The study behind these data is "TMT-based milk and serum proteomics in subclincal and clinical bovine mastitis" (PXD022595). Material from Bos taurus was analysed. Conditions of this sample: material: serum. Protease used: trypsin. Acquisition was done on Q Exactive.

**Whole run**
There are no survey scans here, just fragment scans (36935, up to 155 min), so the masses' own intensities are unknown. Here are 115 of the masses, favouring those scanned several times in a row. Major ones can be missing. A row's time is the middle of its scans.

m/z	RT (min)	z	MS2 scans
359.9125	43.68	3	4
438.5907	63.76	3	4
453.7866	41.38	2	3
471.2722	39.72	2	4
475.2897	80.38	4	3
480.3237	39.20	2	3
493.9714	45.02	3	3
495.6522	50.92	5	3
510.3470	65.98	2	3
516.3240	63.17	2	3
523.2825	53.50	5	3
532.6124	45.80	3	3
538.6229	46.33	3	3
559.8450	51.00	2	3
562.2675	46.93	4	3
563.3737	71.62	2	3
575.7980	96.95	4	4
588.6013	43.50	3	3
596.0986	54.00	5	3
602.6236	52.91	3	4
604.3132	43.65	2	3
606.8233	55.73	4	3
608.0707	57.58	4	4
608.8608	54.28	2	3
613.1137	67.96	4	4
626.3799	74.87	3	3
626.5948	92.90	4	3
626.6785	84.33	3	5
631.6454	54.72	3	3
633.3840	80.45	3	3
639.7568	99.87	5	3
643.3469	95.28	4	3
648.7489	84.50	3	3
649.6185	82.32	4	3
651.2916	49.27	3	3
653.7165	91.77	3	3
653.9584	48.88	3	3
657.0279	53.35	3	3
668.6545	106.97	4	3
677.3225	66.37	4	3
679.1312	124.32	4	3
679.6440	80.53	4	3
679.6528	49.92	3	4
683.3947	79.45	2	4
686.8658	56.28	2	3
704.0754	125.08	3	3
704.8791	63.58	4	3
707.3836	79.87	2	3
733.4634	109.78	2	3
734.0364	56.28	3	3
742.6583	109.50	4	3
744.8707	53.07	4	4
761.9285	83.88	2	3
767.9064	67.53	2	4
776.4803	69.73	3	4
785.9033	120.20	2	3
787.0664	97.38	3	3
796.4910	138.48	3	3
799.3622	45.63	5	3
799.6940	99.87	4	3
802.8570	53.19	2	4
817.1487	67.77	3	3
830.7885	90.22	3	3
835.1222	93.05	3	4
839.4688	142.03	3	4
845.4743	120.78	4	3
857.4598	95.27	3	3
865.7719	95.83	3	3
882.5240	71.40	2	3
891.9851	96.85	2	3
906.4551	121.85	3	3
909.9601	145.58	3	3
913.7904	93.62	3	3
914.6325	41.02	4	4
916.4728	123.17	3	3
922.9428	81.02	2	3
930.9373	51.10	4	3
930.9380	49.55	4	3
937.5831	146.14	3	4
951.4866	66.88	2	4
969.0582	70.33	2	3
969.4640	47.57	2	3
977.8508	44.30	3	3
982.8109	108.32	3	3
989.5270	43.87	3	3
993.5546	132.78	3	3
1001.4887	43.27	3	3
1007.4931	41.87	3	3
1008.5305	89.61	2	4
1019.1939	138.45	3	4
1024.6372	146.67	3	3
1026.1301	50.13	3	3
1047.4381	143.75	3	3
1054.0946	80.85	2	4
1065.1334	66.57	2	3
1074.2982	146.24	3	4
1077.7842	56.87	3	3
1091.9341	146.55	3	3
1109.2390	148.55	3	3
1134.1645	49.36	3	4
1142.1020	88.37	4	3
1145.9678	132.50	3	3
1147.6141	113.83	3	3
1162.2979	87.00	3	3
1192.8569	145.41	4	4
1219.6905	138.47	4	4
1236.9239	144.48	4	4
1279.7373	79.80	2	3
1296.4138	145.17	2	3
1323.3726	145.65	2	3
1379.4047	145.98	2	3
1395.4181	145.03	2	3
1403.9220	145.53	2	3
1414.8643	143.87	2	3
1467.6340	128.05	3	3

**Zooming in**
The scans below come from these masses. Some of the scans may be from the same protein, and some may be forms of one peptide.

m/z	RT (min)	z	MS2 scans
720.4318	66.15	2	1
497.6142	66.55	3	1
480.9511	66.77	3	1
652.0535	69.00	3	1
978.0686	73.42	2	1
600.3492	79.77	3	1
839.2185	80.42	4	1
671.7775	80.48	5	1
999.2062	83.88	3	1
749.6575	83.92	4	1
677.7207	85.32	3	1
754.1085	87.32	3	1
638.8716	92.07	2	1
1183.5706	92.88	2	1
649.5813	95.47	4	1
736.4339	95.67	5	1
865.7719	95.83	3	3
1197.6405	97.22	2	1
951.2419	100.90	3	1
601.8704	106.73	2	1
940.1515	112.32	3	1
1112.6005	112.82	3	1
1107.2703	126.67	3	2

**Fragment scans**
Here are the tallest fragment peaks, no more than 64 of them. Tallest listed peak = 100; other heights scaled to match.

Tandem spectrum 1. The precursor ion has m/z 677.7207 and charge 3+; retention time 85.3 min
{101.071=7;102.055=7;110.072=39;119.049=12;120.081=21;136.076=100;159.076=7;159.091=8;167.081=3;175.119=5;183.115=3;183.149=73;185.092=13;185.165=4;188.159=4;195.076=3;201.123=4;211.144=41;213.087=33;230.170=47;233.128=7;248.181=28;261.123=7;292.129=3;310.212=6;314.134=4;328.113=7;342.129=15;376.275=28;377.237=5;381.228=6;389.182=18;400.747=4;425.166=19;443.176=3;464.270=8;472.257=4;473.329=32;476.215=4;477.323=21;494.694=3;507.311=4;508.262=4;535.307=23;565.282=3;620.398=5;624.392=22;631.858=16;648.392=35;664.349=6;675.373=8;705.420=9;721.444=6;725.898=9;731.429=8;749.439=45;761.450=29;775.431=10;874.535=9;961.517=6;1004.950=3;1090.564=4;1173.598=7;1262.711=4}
Peptide call: TGIPIVTSPYQIHFTK[+229.1629]
Confidence in the match: 99%
Protein: Complement C3 (C3, Q2UVX4)
Fragment assignments: 101.071 Q immonium | 110.072 H immonium | 120.081 F immonium | 136.076 Y immonium | 159.076 b2 | 230.170 whole tag | 310.212 internal-PIV | 376.275 y1 | 381.228 y4^2+ | 389.182 internal-PYQ | 476.215 internal-SPYQ | 477.323 y2 | 624.392 y3 | 631.858 y8^2+ | 675.373 y9^2+ | 725.898 y10^2+ | 761.450 y4 | 775.431 y11^2+ | 874.535 y5 | 1262.711 y8

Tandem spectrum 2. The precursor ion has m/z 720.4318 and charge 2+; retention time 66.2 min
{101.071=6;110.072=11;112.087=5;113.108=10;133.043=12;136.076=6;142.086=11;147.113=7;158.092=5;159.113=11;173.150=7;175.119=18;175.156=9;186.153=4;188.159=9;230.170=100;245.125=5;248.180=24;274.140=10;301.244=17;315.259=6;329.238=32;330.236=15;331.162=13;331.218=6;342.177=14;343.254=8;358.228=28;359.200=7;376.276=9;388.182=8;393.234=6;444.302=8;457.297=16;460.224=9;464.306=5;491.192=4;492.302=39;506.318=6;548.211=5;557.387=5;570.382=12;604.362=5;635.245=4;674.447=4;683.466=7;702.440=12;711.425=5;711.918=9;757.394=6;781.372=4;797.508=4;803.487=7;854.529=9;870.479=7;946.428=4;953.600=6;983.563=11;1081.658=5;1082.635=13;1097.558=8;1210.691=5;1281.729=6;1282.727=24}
Peptide call: [+229.1629]-QVLLNGVQPSR
Confidence in the match: 99%
Protein: Complement C3 (C3, Q2UVX4)
Fragment assignments: 101.071 Q immonium | 112.087 R-17 immonium | 158.092 y1-17 | 175.119 y1 | 230.170 whole tag | 245.125 y2-17 | 330.236 a1 | 342.177 y3-17 | 358.228 b1 | 359.200 y3 | 457.297 b2 | 570.382 b3 | 683.466 b4 | 711.425 p-18^2+ | 711.918 p-17^2+ | 757.394 y7 | 797.508 b5 | 854.529 b6 | 870.479 y8 | 953.600 b7 | 983.563 y9 | 1081.658 b8 | 1082.635 y10

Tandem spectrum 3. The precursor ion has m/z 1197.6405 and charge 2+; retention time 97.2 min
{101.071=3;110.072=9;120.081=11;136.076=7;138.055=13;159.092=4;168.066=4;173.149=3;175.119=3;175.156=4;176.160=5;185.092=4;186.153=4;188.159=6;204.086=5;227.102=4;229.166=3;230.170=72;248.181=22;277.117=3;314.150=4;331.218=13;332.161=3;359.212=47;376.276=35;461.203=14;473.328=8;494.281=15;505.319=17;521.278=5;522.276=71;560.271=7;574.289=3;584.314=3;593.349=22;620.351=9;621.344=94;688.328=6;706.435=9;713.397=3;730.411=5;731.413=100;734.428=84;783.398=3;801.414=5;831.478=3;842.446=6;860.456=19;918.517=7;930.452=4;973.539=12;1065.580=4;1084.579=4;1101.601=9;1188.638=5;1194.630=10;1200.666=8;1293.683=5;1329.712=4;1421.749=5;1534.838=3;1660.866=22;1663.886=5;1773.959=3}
Peptide call: [+229.1629]-EYVLPSFEVQLEPEEK[+229.1629]
Confidence in the match: 99%
Protein: Complement C3 (C3, Q2UVX4)
Fragment assignments: 101.071 Q immonium | 120.081 F immonium | 136.076 Y immonium | 185.092 internal-PS | 227.102 internal-EP | 230.170 whole tag | 277.117 internal-FE | 314.150 internal-PSF-18 | 331.218 a1 | 332.161 internal-PSF | 359.212 b1 | 376.276 y1 | 461.203 internal-PSFE | 494.281 a2 | 505.319 y2 | 522.276 b2 | 560.271 internal-PSFEV | 593.349 a3 | 621.344 b3 | 688.328 internal-PSFEVQ | 706.435 a4 | 713.397 y4-18 | 731.413 y4 | 734.428 b4 | 831.478 b5 | 842.446 y5-18 | 860.456 y5 | 918.517 b6 | 973.539 y6 | 1065.580 b7 | 1084.579 y7-17 | 1101.601 y7 | 1188.638 p-18^2+ | 1194.630 b8 | 1200.666 y8 | 1293.683 b9 | 1329.712 y9 | 1421.749 b10 | 1534.838 b11 | 1660.866 y12 | 1663.886 b12 | 1773.959 y13

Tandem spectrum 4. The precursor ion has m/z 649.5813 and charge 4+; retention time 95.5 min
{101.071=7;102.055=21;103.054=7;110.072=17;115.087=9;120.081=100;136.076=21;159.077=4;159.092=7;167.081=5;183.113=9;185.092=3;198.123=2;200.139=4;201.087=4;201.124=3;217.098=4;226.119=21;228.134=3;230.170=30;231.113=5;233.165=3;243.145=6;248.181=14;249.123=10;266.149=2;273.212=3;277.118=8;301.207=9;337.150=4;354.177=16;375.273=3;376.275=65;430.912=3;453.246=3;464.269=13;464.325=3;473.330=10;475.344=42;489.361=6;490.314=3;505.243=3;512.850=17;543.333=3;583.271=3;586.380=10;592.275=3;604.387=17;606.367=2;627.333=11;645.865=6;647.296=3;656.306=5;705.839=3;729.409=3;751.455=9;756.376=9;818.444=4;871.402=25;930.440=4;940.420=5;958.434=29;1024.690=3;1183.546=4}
Peptide call: [+229.1629]-AYYEDSPQQVFSAEFEVK[+229.1629]
Confidence in the match: 99%
Protein: Complement C3 (C3, Q2UVX4)
Fragment assignments: 101.071 Q immonium | 102.055 E immonium | 120.081 F immonium | 136.076 Y immonium | 159.077 internal-SA | 167.081 internal-SP-18 | 185.092 internal-SP | 198.123 internal-PQ-28 | 200.139 internal-QV-28 | 201.087 internal-AE | 226.119 internal-PQ | 228.134 internal-QV | 230.170 whole tag | 249.123 internal-EF-28 | 273.212 a1 | 277.118 internal-EF | 301.207 b1 | 354.177 internal-PQQ | 376.275 y1 | 453.246 internal-PQQV | 464.269 b2 | 475.344 y2 | 586.380 y3-18 | 604.387 y3 | 627.333 b3 | 751.455 y4 | 756.376 b4 | 871.402 b5 | 930.440 a6 | 940.420 b6-18 | 958.434 b6 | 1183.546 b8

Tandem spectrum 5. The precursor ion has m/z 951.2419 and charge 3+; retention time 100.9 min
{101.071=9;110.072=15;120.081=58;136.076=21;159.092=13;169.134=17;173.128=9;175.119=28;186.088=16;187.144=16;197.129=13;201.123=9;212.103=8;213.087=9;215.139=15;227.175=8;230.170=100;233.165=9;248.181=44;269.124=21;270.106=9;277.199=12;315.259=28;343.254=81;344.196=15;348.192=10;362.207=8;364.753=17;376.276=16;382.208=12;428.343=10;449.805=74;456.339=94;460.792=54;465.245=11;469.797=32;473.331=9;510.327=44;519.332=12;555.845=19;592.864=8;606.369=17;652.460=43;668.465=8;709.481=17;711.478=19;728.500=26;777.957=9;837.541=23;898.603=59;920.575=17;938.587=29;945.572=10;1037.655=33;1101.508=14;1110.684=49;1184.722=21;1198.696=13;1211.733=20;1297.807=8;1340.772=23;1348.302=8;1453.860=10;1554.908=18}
Peptide call: [+229.1629]-LLPVGQTVFITIETPDGIPVK[+229.1629]R
Confidence in the match: 99%
Protein: Complement C3 (C3, Q2UVX4)
Fragment assignments: 101.071 Q immonium | 120.081 F immonium | 169.134 internal-PV-28 | 173.128 internal-TV-28 | 175.119 y1 | 186.088 internal-GQ | 187.144 internal-IT-28 | 197.129 internal-PV | 201.123 internal-TV | 213.087 internal-PD | 215.139 internal-IT | 230.170 whole tag | 270.106 internal-PDG | 315.259 a1 | 343.254 b1 | 344.196 internal-FIT-18 | 348.192 internal-TVF | 362.207 internal-FIT | 364.753 y4^2+ | 382.208 internal-PVGQ | 428.343 a2 | 449.805 y6^2+ | 456.339 b2 | 555.845 y8^2+ | 606.369 y9^2+ | 652.460 b4 | 709.481 b5 | 711.478 y4-17 | 728.500 y4 | 777.957 y12^2+ | 837.541 b6 | 898.603 y6 | 920.575 b7-18 | 938.587 b7 | 945.572 p-17^3+ | 1037.655 b8 | 1110.684 y8 | 1184.722 b9 | 1198.696 y20^2+ | 1211.733 y9 | 1297.807 b10 | 1340.772 y10 | 1453.860 y11 | 1554.908 y12

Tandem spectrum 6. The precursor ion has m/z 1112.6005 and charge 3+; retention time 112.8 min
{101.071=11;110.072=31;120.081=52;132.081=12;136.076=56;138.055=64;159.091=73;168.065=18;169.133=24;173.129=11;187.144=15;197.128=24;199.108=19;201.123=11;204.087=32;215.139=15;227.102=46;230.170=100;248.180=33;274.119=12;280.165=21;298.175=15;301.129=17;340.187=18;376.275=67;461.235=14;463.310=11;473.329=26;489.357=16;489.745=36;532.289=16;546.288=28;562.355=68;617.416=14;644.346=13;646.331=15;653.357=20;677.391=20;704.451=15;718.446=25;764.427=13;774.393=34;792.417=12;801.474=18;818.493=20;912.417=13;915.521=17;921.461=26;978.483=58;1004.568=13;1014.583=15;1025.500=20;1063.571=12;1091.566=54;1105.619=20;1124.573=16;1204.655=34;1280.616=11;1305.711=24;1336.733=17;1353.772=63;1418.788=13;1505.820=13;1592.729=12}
Peptide call: [+229.1629]-SSQNQFGILTLSWNIPELVNM[+15.9949]GVWK[+229.1629]
Confidence in the match: 98%
Protein: Complement C3 (C3, Q2UVX4)
Fragment assignments: 101.071 Q immonium | 120.081 F immonium | 159.091 W immonium | 230.170 whole tag | 340.187 internal-IPE | 376.275 y1 | 532.289 b3 | 562.355 y2 | 646.331 b4 | 718.446 y4 | 774.393 b5 | 915.521 y6-64 | 921.461 b6 | 978.483 b7 | 1063.571 a8 | 1091.566 b8 | 1204.655 b9 | 1305.711 b10 | 1336.733 y21-18^2+ | 1353.772 y10-64 | 1418.788 b11 | 1505.820 b12

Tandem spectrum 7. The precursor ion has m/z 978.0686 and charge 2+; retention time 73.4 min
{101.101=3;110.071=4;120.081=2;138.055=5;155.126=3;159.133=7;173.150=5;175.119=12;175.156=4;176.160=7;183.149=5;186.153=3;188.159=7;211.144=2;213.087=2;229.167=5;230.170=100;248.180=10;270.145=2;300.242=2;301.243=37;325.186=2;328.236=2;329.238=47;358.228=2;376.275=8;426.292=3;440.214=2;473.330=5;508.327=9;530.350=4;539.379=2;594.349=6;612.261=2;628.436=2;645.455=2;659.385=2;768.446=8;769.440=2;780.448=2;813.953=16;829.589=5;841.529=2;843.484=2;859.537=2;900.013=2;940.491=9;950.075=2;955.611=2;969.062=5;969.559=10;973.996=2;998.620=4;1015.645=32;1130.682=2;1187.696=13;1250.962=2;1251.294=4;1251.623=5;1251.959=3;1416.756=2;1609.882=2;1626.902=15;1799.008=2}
Peptide call: [+229.1629]-VPINDGN[+0.9840]GEAILK[+229.1629]R
Confidence in the match: 99%
Protein: Complement C3 (C3, Q2UVX4)
Fragment assignments: 175.119 y1 | 183.149 internal-PI-28 | 211.144 internal-PI | 230.170 whole tag | 301.243 a1 | 325.186 internal-PIN | 329.238 b1 | 426.292 b2 | 440.214 internal-PIND | 508.327 y7^2+ | 539.379 b3 | 594.349 y9^2+ | 612.261 internal-PINDGN[+0.9840] | 628.436 y3-17 | 645.455 y3 | 768.446 b5 | 813.953 y13^2+ | 829.589 y5 | 940.491 b7 | 969.062 p-18^2+ | 969.559 p-17^2+ | 998.620 y7-17 | 1015.645 y7 | 1130.682 y8 | 1187.696 y9 | 1416.756 y11 | 1609.882 y13-17 | 1626.902 y13

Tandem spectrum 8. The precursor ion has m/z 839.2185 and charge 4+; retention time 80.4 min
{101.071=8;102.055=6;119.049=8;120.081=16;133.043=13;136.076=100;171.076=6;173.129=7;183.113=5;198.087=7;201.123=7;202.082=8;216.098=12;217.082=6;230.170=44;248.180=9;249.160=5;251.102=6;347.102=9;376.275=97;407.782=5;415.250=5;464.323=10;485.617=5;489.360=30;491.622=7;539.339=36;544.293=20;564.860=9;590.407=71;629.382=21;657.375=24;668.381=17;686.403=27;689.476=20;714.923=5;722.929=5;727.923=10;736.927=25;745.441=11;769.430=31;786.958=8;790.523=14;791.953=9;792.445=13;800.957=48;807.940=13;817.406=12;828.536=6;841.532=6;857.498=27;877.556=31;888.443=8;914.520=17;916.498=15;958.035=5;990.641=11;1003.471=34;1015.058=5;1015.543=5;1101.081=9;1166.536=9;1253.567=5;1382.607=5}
Peptide call: [+229.1629]-K[+229.1629]QVLSNENTQLNSNN[+0.9840]GYLSTVTIK[+229.1629]
Confidence in the match: 85%
Competing matches: [+229.1629]-K[+229.1629]QVLSNENTQLNSN[+0.9840]NGYLSTVTIK[+229.1629] (10%)
Positional isomers that this scan does not fully resolve.
Protein: Complement C3 (C3, Q2UVX4)
Fragment assignments (first sequence): 101.071 Q immonium | 102.055 E immonium | 136.076 Y immonium | 173.129 internal-LS-28 | 183.113 internal-LS-18 | 198.087 internal-NT-18 | 201.123 internal-LS | 202.082 internal-SN | 216.098 internal-NT | 230.170 whole tag | 376.275 y1 | 407.782 b3^2+ | 464.323 b4^2+ | 489.360 y2 | 564.860 b6^2+ | 590.407 y3 | 629.382 b7^2+ | 686.403 b8^2+ | 689.476 y4 | 727.923 b9-18^2+ | 736.927 b9^2+ | 790.523 y5 | 791.953 b10-18^2+ | 792.445 b10-17^2+ | 800.957 b10^2+ | 857.498 b11^2+ | 877.556 y6 | 914.520 b12^2+ | 958.035 b13^2+ | 990.641 y7 | 1015.058 b14^2+ | 1101.081 b16^2+

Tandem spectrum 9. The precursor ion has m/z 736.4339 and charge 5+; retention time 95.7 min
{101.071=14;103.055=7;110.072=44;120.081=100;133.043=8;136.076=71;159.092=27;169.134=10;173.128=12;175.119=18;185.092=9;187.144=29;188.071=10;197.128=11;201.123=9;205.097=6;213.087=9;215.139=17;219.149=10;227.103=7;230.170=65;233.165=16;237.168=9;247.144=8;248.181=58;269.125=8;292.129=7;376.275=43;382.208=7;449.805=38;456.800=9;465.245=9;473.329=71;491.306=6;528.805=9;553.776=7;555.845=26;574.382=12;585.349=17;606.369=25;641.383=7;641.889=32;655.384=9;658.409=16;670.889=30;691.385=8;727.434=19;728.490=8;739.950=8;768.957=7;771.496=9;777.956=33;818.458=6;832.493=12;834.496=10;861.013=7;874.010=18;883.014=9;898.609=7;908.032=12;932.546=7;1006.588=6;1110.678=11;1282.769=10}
Compared with scan 5, this peptide measures about 826.43 Da heavier. Recurring here: that scan's y1, y6, y6^2+, y8, y8^2+, y9^2+ and y12^2+. Moved by the same mass: scan 5's b2 to 1282.769 (b9 here).
Peptide call: VFTVDHK[+229.1629]LLPVGQTVFITIETPDGIPVK[+229.1629]R
Confidence in the match: 99%
Protein: Complement C3 (C3, Q2UVX4)
Fragment assignments: 101.071 Q immonium | 110.072 H immonium | 120.081 F immonium | 169.134 internal-PV-28 | 173.128 internal-TV-28 | 175.119 y1 | 185.092 internal-PD-28 | 187.144 internal-IT-28 | 197.128 internal-PV | 201.123 internal-TV | 213.087 internal-PD | 215.139 internal-IT | 219.149 a2 | 230.170 whole tag | 247.144 b2 | 382.208 internal-PVGQ | 449.805 y6^2+ | 528.805 b7^2+ | 555.845 y8^2+ | 585.349 b8^2+ | 606.369 y9^2+ | 641.889 b9^2+ | 670.889 y10^2+ | 727.434 y11^2+ | 739.950 b11^2+ | 768.957 y12-18^2+ | 777.956 y12^2+ | 832.493 b13^2+ | 834.496 y13^2+ | 874.010 b14-18^2+ | 883.014 b14^2+ | 898.609 y6 | 908.032 y14^2+ | 932.546 b15^2+ | 1110.678 y8 | 1282.769 b9

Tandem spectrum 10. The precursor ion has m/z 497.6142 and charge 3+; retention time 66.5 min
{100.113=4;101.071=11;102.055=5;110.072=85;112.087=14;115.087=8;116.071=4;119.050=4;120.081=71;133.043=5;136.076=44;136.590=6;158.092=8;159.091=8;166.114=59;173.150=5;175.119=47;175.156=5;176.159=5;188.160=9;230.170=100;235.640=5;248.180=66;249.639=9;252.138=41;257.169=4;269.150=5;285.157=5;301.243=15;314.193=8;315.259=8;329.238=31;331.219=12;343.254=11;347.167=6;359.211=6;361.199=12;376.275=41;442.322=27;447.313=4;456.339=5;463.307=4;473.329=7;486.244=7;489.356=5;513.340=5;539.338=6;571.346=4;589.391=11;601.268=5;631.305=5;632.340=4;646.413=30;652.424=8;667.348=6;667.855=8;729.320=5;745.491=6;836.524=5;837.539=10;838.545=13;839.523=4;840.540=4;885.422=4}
Peptide call: [+229.1629]-VIFGVQDGDRR
Confidence in the match: 99%
Protein: Complement C3 (C3, Q2UVX4)
Fragment assignments: 101.071 Q immonium | 112.087 R-17 immonium | 120.081 F immonium | 158.092 y1-17 | 166.114 y2^2+ | 175.119 y1 | 230.170 whole tag | 252.138 y4^2+ | 285.157 internal-GVQ | 301.243 a1 | 314.193 y2-17 | 329.238 b1 | 331.219 y2 | 442.322 b2 | 486.244 y4-17 | 589.391 b3 | 601.268 y5-17 | 646.413 b4 | 729.320 y6-17 | 885.422 y8-17

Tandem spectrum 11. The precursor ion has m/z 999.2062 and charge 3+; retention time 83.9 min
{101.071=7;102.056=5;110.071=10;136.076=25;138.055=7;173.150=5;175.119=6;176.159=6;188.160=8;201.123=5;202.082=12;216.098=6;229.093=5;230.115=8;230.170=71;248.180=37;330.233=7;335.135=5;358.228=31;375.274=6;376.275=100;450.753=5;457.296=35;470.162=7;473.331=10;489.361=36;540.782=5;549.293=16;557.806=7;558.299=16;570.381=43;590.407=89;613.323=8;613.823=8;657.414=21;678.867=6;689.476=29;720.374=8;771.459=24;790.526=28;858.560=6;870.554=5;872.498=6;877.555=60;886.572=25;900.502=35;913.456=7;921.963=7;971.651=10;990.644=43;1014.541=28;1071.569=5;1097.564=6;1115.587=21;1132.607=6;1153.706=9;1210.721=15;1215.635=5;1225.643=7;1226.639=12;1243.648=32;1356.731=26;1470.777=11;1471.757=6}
Relative to scan 8, this peptide measures about 358.25 Da lighter. Shared peaks include scan 8's y1, y2, y3, y4, y5, y6 and y7.
Peptide call: [+229.1629]-QVLSNENTQLNSNNGYLSTVTIK[+229.1629]
Confidence in the match: 99%
Protein: Complement C3 (C3, Q2UVX4)
Fragment assignments: 101.071 Q immonium | 102.056 E immonium | 136.076 Y immonium | 201.123 internal-LS | 202.082 internal-SN | 216.098 internal-NT | 229.093 internal-NN | 230.115 internal-TQ | 230.170 whole tag | 330.233 a1 | 335.135 internal-NGY | 358.228 b1 | 376.275 y1 | 457.296 b2 | 489.361 y2 | 570.381 b3 | 590.407 y3 | 657.414 b4 | 689.476 y4 | 771.459 b5 | 790.526 y5 | 872.498 a6 | 877.555 y6 | 900.502 b6 | 990.644 y7 | 1014.541 b7 | 1115.587 b8 | 1153.706 y8 | 1210.721 y9 | 1225.643 b9-18 | 1243.648 b9 | 1356.731 b10 | 1470.777 b11

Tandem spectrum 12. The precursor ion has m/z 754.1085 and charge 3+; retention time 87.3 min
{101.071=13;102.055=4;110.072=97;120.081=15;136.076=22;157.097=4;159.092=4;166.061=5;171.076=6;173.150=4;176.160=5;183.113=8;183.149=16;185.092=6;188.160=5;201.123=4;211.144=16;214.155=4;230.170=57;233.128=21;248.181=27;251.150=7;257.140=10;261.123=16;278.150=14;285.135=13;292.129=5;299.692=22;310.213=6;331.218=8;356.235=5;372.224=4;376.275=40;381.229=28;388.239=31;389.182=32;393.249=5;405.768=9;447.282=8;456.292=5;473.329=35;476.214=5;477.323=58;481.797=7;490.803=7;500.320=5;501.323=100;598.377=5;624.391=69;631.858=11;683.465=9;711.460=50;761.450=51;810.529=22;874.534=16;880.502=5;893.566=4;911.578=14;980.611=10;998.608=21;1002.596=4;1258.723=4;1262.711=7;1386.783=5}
Against scan 1, the neutral mass is about 229.16 Da heavier. The peaks in common include that scan's y1, y2, y3, y4, y4^2+, y5, y8 and y8^2+. Shifted by that mass: that scan's b2 to 388.239.
Peptide call: [+229.1629]-TGIPIVTSPYQIHFTK[+229.1629]
Confidence in the match: 99%
Protein: Complement C3 (C3, Q2UVX4)
Fragment assignments: 101.071 Q immonium | 110.072 H immonium | 120.081 F immonium | 136.076 Y immonium | 157.097 internal-SP-28 | 183.113 internal-VT-18 | 183.149 internal-IP-28 | 185.092 internal-SP | 201.123 internal-VT | 211.144 internal-IP | 230.170 whole tag | 233.128 internal-PY-28 | 251.150 internal-IH | 257.140 internal-HF-28 | 261.123 internal-PY | 285.135 internal-HF | 292.129 internal-YQ | 310.213 internal-PIV | 331.218 b1 | 372.224 y4-18^2+ | 376.275 y1 | 381.229 y4^2+ | 388.239 b2 | 389.182 internal-PYQ | 473.329 a3 | 476.214 internal-SPYQ | 477.323 y2 | 501.323 b3 | 598.377 b4 | 624.391 y3 | 631.858 y8^2+ | 683.465 a5 | 711.460 b5 | 761.450 y4 | 810.529 b6 | 874.534 y5 | 880.502 y13^2+ | 893.566 b7-18 | 911.578 b7 | 998.608 b8 | 1002.596 y6 | 1258.723 b10 | 1262.711 y8 | 1386.783 b11

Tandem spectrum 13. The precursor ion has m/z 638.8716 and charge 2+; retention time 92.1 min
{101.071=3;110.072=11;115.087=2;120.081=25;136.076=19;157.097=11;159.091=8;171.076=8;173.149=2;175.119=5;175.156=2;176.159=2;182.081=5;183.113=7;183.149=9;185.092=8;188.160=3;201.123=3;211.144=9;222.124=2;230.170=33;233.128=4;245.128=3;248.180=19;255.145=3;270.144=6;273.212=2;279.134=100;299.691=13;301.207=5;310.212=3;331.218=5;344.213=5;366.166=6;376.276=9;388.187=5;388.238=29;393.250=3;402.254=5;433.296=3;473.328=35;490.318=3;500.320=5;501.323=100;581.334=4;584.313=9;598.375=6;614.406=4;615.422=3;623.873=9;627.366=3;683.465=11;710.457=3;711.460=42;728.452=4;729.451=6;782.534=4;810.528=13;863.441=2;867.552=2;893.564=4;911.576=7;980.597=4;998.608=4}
Compared with scan 12, this peptide measures about 983.58 Da lighter. Recurring here: that scan's b1, b2, b3, b4, b5, b6, b7 and b8. Moved by the same mass: scan 12's y8 to 279.134 (y2 here).
Peptide call: [+229.1629]-TGIPIVTSPY
Confidence in the match: 99%
Protein: Complement C3 (C3, Q2UVX4)
Fragment assignments: 136.076 Y immonium | 157.097 internal-SP-28 | 182.081 y1 | 183.113 internal-VT-18 | 183.149 internal-IP-28 | 185.092 internal-SP | 201.123 internal-VT | 211.144 internal-IP | 230.170 whole tag | 279.134 y2 | 310.212 internal-PIV | 331.218 b1 | 366.166 y3 | 388.238 b2 | 473.328 a3 | 501.323 b3 | 598.375 b4 | 683.465 a5 | 711.460 b5 | 782.534 a6 | 810.528 b6 | 893.564 b7-18 | 911.576 b7 | 980.597 b8-18 | 998.608 b8

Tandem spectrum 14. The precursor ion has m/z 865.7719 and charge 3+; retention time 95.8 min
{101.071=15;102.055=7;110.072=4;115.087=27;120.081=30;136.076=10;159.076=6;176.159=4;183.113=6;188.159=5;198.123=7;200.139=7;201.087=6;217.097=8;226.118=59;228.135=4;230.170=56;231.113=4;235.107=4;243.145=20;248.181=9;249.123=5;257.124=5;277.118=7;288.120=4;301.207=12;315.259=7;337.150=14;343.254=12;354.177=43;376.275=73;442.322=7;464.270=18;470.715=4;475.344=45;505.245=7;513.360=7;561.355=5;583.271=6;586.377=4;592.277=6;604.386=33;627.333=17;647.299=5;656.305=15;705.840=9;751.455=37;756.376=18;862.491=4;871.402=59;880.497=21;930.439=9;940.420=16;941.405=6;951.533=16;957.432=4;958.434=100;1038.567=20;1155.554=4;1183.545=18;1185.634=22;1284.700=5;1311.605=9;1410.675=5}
Same neutral mass as scan 4, at another charge and at about the same time. Recurring here: scan 4's b4, b5, b6, b8, y1, y2, y3 and y4.
Peptide call: [+229.1629]-AYYEDSPQQVFSAEFEVK[+229.1629]
Confidence in the match: 99%
Protein: Complement C3 (C3, Q2UVX4)
Fragment assignments: 101.071 Q immonium | 102.055 E immonium | 120.081 F immonium | 136.076 Y immonium | 159.076 internal-SA | 198.123 internal-PQ-28 | 200.139 internal-QV-28 | 201.087 internal-AE | 217.097 internal-FS-18 | 226.118 internal-PQ | 228.135 internal-QV | 230.170 whole tag | 235.107 internal-FS | 249.123 internal-EF-28 | 257.124 internal-QQ | 277.118 internal-EF | 288.120 internal-SAE | 301.207 b1 | 354.177 internal-PQQ | 376.275 y1 | 464.270 b2 | 475.344 y2 | 586.377 y3-18 | 604.386 y3 | 627.333 b3 | 751.455 y4 | 756.376 b4 | 862.491 y5-18 | 871.402 b5 | 880.497 y5 | 930.439 a6 | 940.420 b6-18 | 951.533 y6 | 958.434 b6 | 1038.567 y7 | 1155.554 a8 | 1183.545 b8 | 1185.634 y8 | 1284.700 y9 | 1311.605 b9 | 1410.675 b10

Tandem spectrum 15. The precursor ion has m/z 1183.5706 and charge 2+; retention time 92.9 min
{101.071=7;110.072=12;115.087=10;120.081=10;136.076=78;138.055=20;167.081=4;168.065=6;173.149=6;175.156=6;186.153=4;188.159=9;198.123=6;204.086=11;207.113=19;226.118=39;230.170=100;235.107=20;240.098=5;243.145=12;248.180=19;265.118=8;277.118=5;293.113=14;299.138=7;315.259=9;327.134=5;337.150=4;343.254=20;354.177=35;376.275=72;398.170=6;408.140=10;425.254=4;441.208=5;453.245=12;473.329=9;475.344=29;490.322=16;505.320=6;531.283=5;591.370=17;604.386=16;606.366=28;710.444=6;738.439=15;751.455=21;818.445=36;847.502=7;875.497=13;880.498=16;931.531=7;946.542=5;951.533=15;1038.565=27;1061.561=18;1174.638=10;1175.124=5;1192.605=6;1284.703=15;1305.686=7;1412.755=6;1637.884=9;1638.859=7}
Compared with scan 14, the neutral mass is about 229.17 Da lighter. The peaks in common include scan 14's y1, y2, y3, y4, y5, y6, y7 and y9. Moved by the same mass: scan 14's b2 to 235.107, b3 to 398.170.
Peptide call: AYYEDSPQQVFSAEFEVK[+229.1629]
Confidence in the match: 99%
Protein: Complement C3 (C3, Q2UVX4)
Fragment assignments: 101.071 Q immonium | 120.081 F immonium | 136.076 Y immonium | 207.113 a2 | 230.170 whole tag | 235.107 b2 | 354.177 internal-PQQ | 376.275 y1 | 398.170 b3 | 408.140 internal-YED | 441.208 internal-SPQQ | 453.245 internal-PQQV | 475.344 y2 | 604.386 y3 | 751.455 y4 | 880.498 y5 | 951.533 y6 | 1038.565 y7 | 1284.703 y9 | 1412.755 y10 | 1637.884 y12

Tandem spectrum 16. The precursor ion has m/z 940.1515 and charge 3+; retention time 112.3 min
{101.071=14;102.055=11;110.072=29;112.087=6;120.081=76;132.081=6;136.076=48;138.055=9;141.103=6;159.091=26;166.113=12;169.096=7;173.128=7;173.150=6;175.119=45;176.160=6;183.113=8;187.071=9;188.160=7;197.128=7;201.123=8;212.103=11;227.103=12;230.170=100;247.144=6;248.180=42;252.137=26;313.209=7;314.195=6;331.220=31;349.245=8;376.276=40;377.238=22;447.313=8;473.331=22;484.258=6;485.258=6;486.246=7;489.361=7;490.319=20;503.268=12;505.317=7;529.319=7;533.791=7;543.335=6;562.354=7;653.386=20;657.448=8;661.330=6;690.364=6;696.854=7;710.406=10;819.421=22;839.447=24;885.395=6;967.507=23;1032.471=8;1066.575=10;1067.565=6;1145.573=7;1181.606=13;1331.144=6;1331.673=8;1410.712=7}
Relative to scan 10, this peptide measures about 1327.61 Da heavier. The peaks in common include scan 10's y1, y2, y2^2+ and y4^2+.
Peptide call: [+229.1629]-FLYGEQVDGTAFVIFGVQDGDRR
Confidence in the match: 99%
Protein: Complement C3 (C3, Q2UVX4)
Fragment assignments: 101.071 Q immonium | 102.055 E immonium | 112.087 R-17 immonium | 120.081 F immonium | 136.076 Y immonium | 166.113 y2^2+ | 175.119 y1 | 187.071 internal-GE | 230.170 whole tag | 247.144 internal-FV | 252.137 y4^2+ | 313.209 y2-18 | 314.195 y2-17 | 331.220 y2 | 349.245 a1 | 377.238 b1 | 485.258 y4-18 | 486.246 y4-17 | 490.319 b2 | 503.268 y4 | 653.386 b3 | 710.406 b4 | 819.421 y15^2+ | 839.447 b5 | 967.507 b6 | 1066.575 b7 | 1145.573 y10-17 | 1181.606 b8 | 1410.712 b11

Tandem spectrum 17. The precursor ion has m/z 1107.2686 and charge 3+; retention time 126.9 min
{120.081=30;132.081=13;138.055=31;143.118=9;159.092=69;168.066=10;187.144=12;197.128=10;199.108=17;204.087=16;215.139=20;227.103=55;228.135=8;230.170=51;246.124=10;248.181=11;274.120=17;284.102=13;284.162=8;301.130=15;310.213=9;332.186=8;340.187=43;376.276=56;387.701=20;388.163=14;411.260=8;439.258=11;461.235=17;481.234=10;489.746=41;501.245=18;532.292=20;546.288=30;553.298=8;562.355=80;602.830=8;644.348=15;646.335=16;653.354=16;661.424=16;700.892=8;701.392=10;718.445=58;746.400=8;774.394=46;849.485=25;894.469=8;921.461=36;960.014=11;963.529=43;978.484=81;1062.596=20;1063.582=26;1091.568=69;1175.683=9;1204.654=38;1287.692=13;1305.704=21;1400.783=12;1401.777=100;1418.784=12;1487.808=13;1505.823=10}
Relative to scan 6, this peptide measures about 16.00 Da lighter. The peaks in common include scan 6's b8, b9, b10, b11, b12, y1, y2 and y4.
Peptide call: [+229.1629]-SSQNQFGILTLSWNIPELVNMGVWK[+229.1629]
Confidence in the match: 99%
Protein: Complement C3 (C3, Q2UVX4)
Fragment assignments: 120.081 F immonium | 159.092 W immonium | 187.144 internal-LT-28 | 197.128 internal-LT-18 | 199.108 internal-PE-28 | 215.139 internal-LT | 227.103 internal-PE | 228.135 internal-NI | 230.170 whole tag | 246.124 internal-SW-28 | 274.120 internal-SW | 301.130 internal-WN | 340.187 internal-IPE | 376.276 y1 | 388.163 internal-SWN | 439.258 internal-PELV | 501.245 internal-LSWN | 532.292 b3 | 553.298 internal-PELVN | 562.355 y2 | 644.348 y9-17^2+ | 646.335 b4 | 661.424 y3 | 701.392 y10^2+ | 718.445 y4 | 746.400 a5 | 774.394 b5 | 849.485 y5 | 921.461 b6 | 963.529 y6 | 978.484 b7 | 1062.596 y7 | 1091.568 b8 | 1175.683 y8 | 1204.654 b9 | 1287.692 b10-18 | 1305.704 b10 | 1400.783 b11-18 | 1401.777 y10 | 1418.784 b11 | 1487.808 b12-18 | 1505.823 b12

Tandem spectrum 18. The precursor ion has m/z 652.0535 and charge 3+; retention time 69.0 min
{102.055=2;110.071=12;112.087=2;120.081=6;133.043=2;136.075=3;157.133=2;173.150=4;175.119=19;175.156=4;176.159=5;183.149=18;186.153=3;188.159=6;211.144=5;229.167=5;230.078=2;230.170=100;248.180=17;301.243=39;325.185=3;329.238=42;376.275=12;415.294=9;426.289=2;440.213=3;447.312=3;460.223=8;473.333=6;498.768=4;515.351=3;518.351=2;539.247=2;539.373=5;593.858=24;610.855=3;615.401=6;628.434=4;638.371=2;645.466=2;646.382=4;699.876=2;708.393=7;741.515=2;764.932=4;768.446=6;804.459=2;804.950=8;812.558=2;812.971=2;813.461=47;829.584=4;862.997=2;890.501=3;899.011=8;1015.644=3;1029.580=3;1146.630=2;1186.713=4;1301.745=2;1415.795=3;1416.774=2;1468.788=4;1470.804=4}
Relative to scan 7, the neutral mass is about 0.98 Da lighter. Recurring here: scan 7's b1, b2, b3, b5, y1, y3, y5 and y7. Moved by the same mass, divided by the ion's charge: scan 7's y9 to 1186.713, y9^2+ to 593.858, y11 to 1415.795, y13^2+ to 813.461.
Peptide call: [+229.1629]-VPINDGNGEAILK[+229.1629]R
Confidence in the match: 99%
Protein: Complement C3 (C3, Q2UVX4)
Fragment assignments: 102.055 E immonium | 112.087 R-17 immonium | 175.119 y1 | 183.149 internal-PI-28 | 211.144 internal-PI | 230.078 internal-ND | 230.170 whole tag | 301.243 a1 | 325.185 internal-PIN | 329.238 b1 | 415.294 y5^2+ | 426.289 b2 | 440.213 internal-PIND | 515.351 y2-17 | 539.373 b3 | 593.858 y9^2+ | 628.434 y3-17 | 645.466 y3 | 646.382 p-17^3+ | 699.876 y11-17^2+ | 708.393 y11^2+ | 741.515 y4-17 | 764.932 y12^2+ | 768.446 b5 | 804.459 y13-18^2+ | 804.950 y13-17^2+ | 812.558 y5-17 | 813.461 y13^2+ | 829.584 y5 | 1015.644 y7 | 1186.713 y9 | 1301.745 y10 | 1415.795 y11

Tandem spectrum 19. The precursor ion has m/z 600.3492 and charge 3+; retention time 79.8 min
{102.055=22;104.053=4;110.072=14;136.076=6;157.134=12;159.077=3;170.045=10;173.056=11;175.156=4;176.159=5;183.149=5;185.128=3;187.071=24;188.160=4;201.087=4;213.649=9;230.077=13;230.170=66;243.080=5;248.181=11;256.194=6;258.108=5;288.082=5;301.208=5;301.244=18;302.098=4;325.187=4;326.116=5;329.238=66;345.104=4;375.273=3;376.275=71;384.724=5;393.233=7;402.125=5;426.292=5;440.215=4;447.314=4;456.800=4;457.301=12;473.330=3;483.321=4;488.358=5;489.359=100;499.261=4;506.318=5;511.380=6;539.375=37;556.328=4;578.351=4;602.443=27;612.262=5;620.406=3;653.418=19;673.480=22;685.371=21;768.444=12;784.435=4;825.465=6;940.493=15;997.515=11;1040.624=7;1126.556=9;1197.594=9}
Against scan 7, the neutral mass is about 156.10 Da lighter. Recurring here: that scan's b1, b2, b3, b5 and b7. Shifted by that mass: scan 7's y3 to 489.359 (y2 here), y5 to 673.480 (y4 here).
Peptide call: [+229.1629]-VPINDGN[+0.9840]GEAILK[+229.1629]
Confidence in the match: 99%
Protein: Complement C3 (C3, Q2UVX4)
Fragment assignments: 102.055 E immonium | 157.134 internal-AI-28 | 159.077 internal-GE-28 | 173.056 internal-DG | 185.128 internal-AI | 187.071 internal-GE | 201.087 internal-EA | 230.077 internal-ND | 230.170 whole tag | 258.108 internal-GEA | 288.082 internal-DGN[+0.9840] | 301.244 a1 | 302.098 internal-N[+0.9840]GE | 325.187 internal-PIN | 329.238 b1 | 345.104 internal-DGN[+0.9840]G | 376.275 y1 | 402.125 internal-NDGN[+0.9840] | 426.292 b2 | 440.215 internal-PIND | 489.359 y2 | 511.380 a3 | 539.375 b3 | 602.443 y3 | 612.262 internal-PINDGN[+0.9840] | 653.418 b4 | 673.480 y4 | 768.444 b5 | 825.465 b6 | 940.493 b7 | 997.515 b8 | 1126.556 b9 | 1197.594 b10

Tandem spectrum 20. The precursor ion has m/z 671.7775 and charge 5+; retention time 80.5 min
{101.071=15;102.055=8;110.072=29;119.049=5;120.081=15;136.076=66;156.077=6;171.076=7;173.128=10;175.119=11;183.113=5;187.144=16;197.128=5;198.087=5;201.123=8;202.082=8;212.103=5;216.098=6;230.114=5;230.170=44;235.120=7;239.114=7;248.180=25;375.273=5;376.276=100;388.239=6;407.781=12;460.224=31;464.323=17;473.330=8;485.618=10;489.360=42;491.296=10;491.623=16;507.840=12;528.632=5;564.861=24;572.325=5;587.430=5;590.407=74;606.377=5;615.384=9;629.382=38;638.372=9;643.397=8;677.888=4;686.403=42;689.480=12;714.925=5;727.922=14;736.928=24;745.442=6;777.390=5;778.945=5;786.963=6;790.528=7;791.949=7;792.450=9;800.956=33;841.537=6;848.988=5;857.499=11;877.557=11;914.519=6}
Peptide call: [+229.1629]-K[+229.1629]QVLSNENTQLNSNN[+0.9840]GYLSTVTIK[+229.1629] at M+1
Confidence in the match: 70%
Competing matches: [+229.1629]-K[+229.1629]QVLSNENTQLNSN[+0.9840]NGYLSTVTIK[+229.1629] at M+1 (15%)
Protein: Complement C3 (C3, Q2UVX4)
Fragment assignments (first sequence): 101.071 Q immonium | 102.055 E immonium | 136.076 Y immonium | 173.128 internal-LS-28 | 183.113 internal-LS-18 | 198.087 internal-NT-18 | 201.123 internal-LS | 202.082 internal-SN | 212.103 internal-TQ-18 | 216.098 internal-NT | 230.114 internal-TQ | 230.170 whole tag | 376.276 y1 | 407.781 b3^2+ | 464.323 b4^2+ | 489.360 y2 | 507.840 b5^2+ | 564.861 b6^2+ | 587.430 b1 | 590.407 y3 | 629.382 b7^2+ | 677.888 b8-17^2+ | 686.403 b8^2+ | 689.480 y4 | 727.922 b9-18^2+ | 736.928 b9^2+ | 790.528 y5 | 791.949 b10-18^2+ | 792.450 b10-17^2+ | 800.956 b10^2+ | 848.988 b11-17^2+ | 857.499 b11^2+ | 877.557 y6 | 914.519 b12^2+

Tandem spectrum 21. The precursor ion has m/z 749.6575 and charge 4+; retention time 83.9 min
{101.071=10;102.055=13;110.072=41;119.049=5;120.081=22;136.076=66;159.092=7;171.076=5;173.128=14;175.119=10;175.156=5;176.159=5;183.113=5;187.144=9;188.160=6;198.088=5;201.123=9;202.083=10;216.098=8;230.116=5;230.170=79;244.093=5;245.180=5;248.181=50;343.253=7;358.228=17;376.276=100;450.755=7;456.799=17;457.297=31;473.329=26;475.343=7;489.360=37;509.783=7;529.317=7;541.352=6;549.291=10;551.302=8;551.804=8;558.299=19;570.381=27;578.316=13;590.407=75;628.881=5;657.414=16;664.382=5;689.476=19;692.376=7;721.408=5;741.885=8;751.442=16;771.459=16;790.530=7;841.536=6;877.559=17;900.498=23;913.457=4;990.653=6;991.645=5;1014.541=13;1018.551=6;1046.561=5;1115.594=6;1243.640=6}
Same neutral mass as scan 11, in a different charge state and at about the same time. Shared peaks include that scan's b8, b9, y1, y2, y3, y4, y5 and y6.
Peptide call: [+229.1629]-QVLSNENTQLNSNNGYLSTVTIK[+229.1629]
Confidence in the match: 99%
Protein: Complement C3 (C3, Q2UVX4)
Fragment assignments: 101.071 Q immonium | 102.055 E immonium | 136.076 Y immonium | 173.128 internal-LS-28 | 183.113 internal-LS-18 | 198.088 internal-NT-18 | 201.123 internal-LS | 202.083 internal-SN | 216.098 internal-NT | 230.116 internal-TQ | 230.170 whole tag | 244.093 internal-NE | 245.180 y2^2+ | 358.228 b1 | 376.276 y1 | 457.297 b2 | 489.360 y2 | 570.381 b3 | 590.407 y3 | 657.414 b4 | 689.476 y4 | 771.459 b5 | 790.530 y5 | 877.559 y6 | 900.498 b6 | 1014.541 b7 | 1115.594 b8 | 1243.640 b9

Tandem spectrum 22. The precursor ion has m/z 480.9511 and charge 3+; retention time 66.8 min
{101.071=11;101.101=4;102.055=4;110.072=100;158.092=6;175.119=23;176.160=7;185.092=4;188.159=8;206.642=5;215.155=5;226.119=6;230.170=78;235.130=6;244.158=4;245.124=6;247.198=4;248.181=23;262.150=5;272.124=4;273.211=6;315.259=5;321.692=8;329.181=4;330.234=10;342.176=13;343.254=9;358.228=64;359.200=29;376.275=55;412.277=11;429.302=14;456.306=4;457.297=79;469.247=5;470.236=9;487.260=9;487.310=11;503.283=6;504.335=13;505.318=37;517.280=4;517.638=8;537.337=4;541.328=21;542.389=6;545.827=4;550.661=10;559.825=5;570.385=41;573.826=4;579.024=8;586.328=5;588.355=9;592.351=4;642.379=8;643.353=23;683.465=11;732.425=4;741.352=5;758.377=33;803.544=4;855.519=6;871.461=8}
Relative to scan 2, this peptide measures about 0.98 Da heavier. The peaks in common include that scan's b1, b2, b3, b4, y1 and y3. Shifted by that mass: scan 2's b6 to 855.519, y7 to 758.377, y8 to 871.461.
Peptide call: [+229.1629]-QVLLN[+0.9840]GVQPSR
Confidence in the match: 99%
Protein: Complement C3 (C3, Q2UVX4)
Fragment assignments: 101.071 Q immonium | 158.092 y1-17 | 175.119 y1 | 185.092 internal-PS | 226.119 internal-QP | 230.170 whole tag | 235.130 y4-18^2+ | 245.124 y2-17 | 262.150 y2 | 272.124 internal-N[+0.9840]GV | 330.234 a1 | 342.176 y3-17 | 358.228 b1 | 359.200 y3 | 429.302 a2 | 457.297 b2 | 469.247 y4-18 | 470.236 y4-17 | 487.260 y4 | 542.389 a3 | 570.385 b3 | 586.328 y5 | 643.353 y6 | 683.465 b4 | 741.352 y7-17 | 758.377 y7 | 855.519 b6 | 871.461 y8

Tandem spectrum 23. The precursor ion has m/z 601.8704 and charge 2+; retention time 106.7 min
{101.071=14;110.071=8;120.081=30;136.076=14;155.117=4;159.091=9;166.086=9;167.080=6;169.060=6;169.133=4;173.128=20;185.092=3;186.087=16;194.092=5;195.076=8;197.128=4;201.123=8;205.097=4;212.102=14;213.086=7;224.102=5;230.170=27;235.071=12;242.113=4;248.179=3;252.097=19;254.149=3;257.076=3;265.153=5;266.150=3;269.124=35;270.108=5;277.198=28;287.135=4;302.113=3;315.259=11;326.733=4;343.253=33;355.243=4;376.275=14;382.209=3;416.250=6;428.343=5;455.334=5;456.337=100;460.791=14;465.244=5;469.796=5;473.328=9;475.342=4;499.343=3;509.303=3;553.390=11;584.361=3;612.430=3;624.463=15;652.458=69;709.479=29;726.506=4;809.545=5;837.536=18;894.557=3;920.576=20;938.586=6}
Against scan 5, the neutral mass is about 1648.98 Da lighter. Shared peaks include that scan's b1, b2, b4, b5, b6 and b7.
Peptide call: [+229.1629]-LLPVGQTVF
Confidence in the match: 99%
Protein: Complement C3 (C3, Q2UVX4)
Fragment assignments: 101.071 Q immonium | 120.081 F immonium | 166.086 y1 | 169.133 internal-PV-28 | 173.128 internal-TV-28 | 186.087 internal-GQ | 197.128 internal-PV | 201.123 internal-TV | 230.170 whole tag | 254.149 internal-PVG | 265.153 y2 | 269.124 internal-GQT-18 | 287.135 internal-GQT | 315.259 a1 | 343.253 b1 | 382.209 internal-PVGQ | 428.343 a2 | 456.337 b2 | 553.390 b3 | 624.463 a4 | 652.458 b4 | 709.479 b5 | 809.545 a6 | 837.536 b6 | 920.576 b7-18 | 938.586 b7

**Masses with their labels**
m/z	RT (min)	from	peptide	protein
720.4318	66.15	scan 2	[+229.1629]-QVLLNGVQPSR	C3
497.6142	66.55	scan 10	[+229.1629]-VIFGVQDGDRR	C3
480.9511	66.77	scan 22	[+229.1629]-QVLLN[+0.9840]GVQPSR	C3
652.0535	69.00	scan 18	[+229.1629]-VPINDGNGEAILK[+229.1629]R	C3
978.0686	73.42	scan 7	[+229.1629]-VPINDGN[+0.9840]GEAILK[+229.1629]R	C3
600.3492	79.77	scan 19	[+229.1629]-VPINDGN[+0.9840]GEAILK[+229.1629]	C3
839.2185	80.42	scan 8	[+229.1629]-K[+229.1629]QVLSNENTQLNSNN[+0.9840]GYLSTVTIK[+229.1629] (site uncertain)	C3
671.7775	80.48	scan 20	[+229.1629]-K[+229.1629]QVLSNENTQLNSNN[+0.9840]GYLSTVTIK[+229.1629] at M+1 (uncertain)	C3
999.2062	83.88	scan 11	[+229.1629]-QVLSNENTQLNSNNGYLSTVTIK[+229.1629]	C3
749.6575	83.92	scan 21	[+229.1629]-QVLSNENTQLNSNNGYLSTVTIK[+229.1629]	C3
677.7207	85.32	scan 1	TGIPIVTSPYQIHFTK[+229.1629]	C3
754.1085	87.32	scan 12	[+229.1629]-TGIPIVTSPYQIHFTK[+229.1629]	C3
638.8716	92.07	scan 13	[+229.1629]-TGIPIVTSPY	C3
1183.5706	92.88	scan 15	AYYEDSPQQVFSAEFEVK[+229.1629]	C3
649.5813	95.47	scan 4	[+229.1629]-AYYEDSPQQVFSAEFEVK[+229.1629]	C3
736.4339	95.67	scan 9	VFTVDHK[+229.1629]LLPVGQTVFITIETPDGIPVK[+229.1629]R	C3
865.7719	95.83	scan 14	[+229.1629]-AYYEDSPQQVFSAEFEVK[+229.1629]	C3
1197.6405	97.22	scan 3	[+229.1629]-EYVLPSFEVQLEPEEK[+229.1629]	C3
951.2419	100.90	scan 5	[+229.1629]-LLPVGQTVFITIETPDGIPVK[+229.1629]R	C3
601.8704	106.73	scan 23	[+229.1629]-LLPVGQTVF	C3
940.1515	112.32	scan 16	[+229.1629]-FLYGEQVDGTAFVIFGVQDGDRR	C3
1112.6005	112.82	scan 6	[+229.1629]-SSQNQFGILTLSWNIPELVNM[+15.9949]GVWK[+229.1629]	C3
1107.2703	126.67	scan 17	[+229.1629]-SSQNQFGILTLSWNIPELVNMGVWK[+229.1629]	C3

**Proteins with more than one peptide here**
- Scans 1, 2, 3, 4, 5, 6, 7, 8, 9, 10, 11, 12, 13, 14, 15, 16, 17, 18, 19, 20, 21, 22 and 23: 15 peptides of Complement C3 (C3, Q2UVX4). These scans cover residues 66-89, 148-176, 180-204, 207-240, 258-280, 290-314 and 343-358 of its 1661 residues.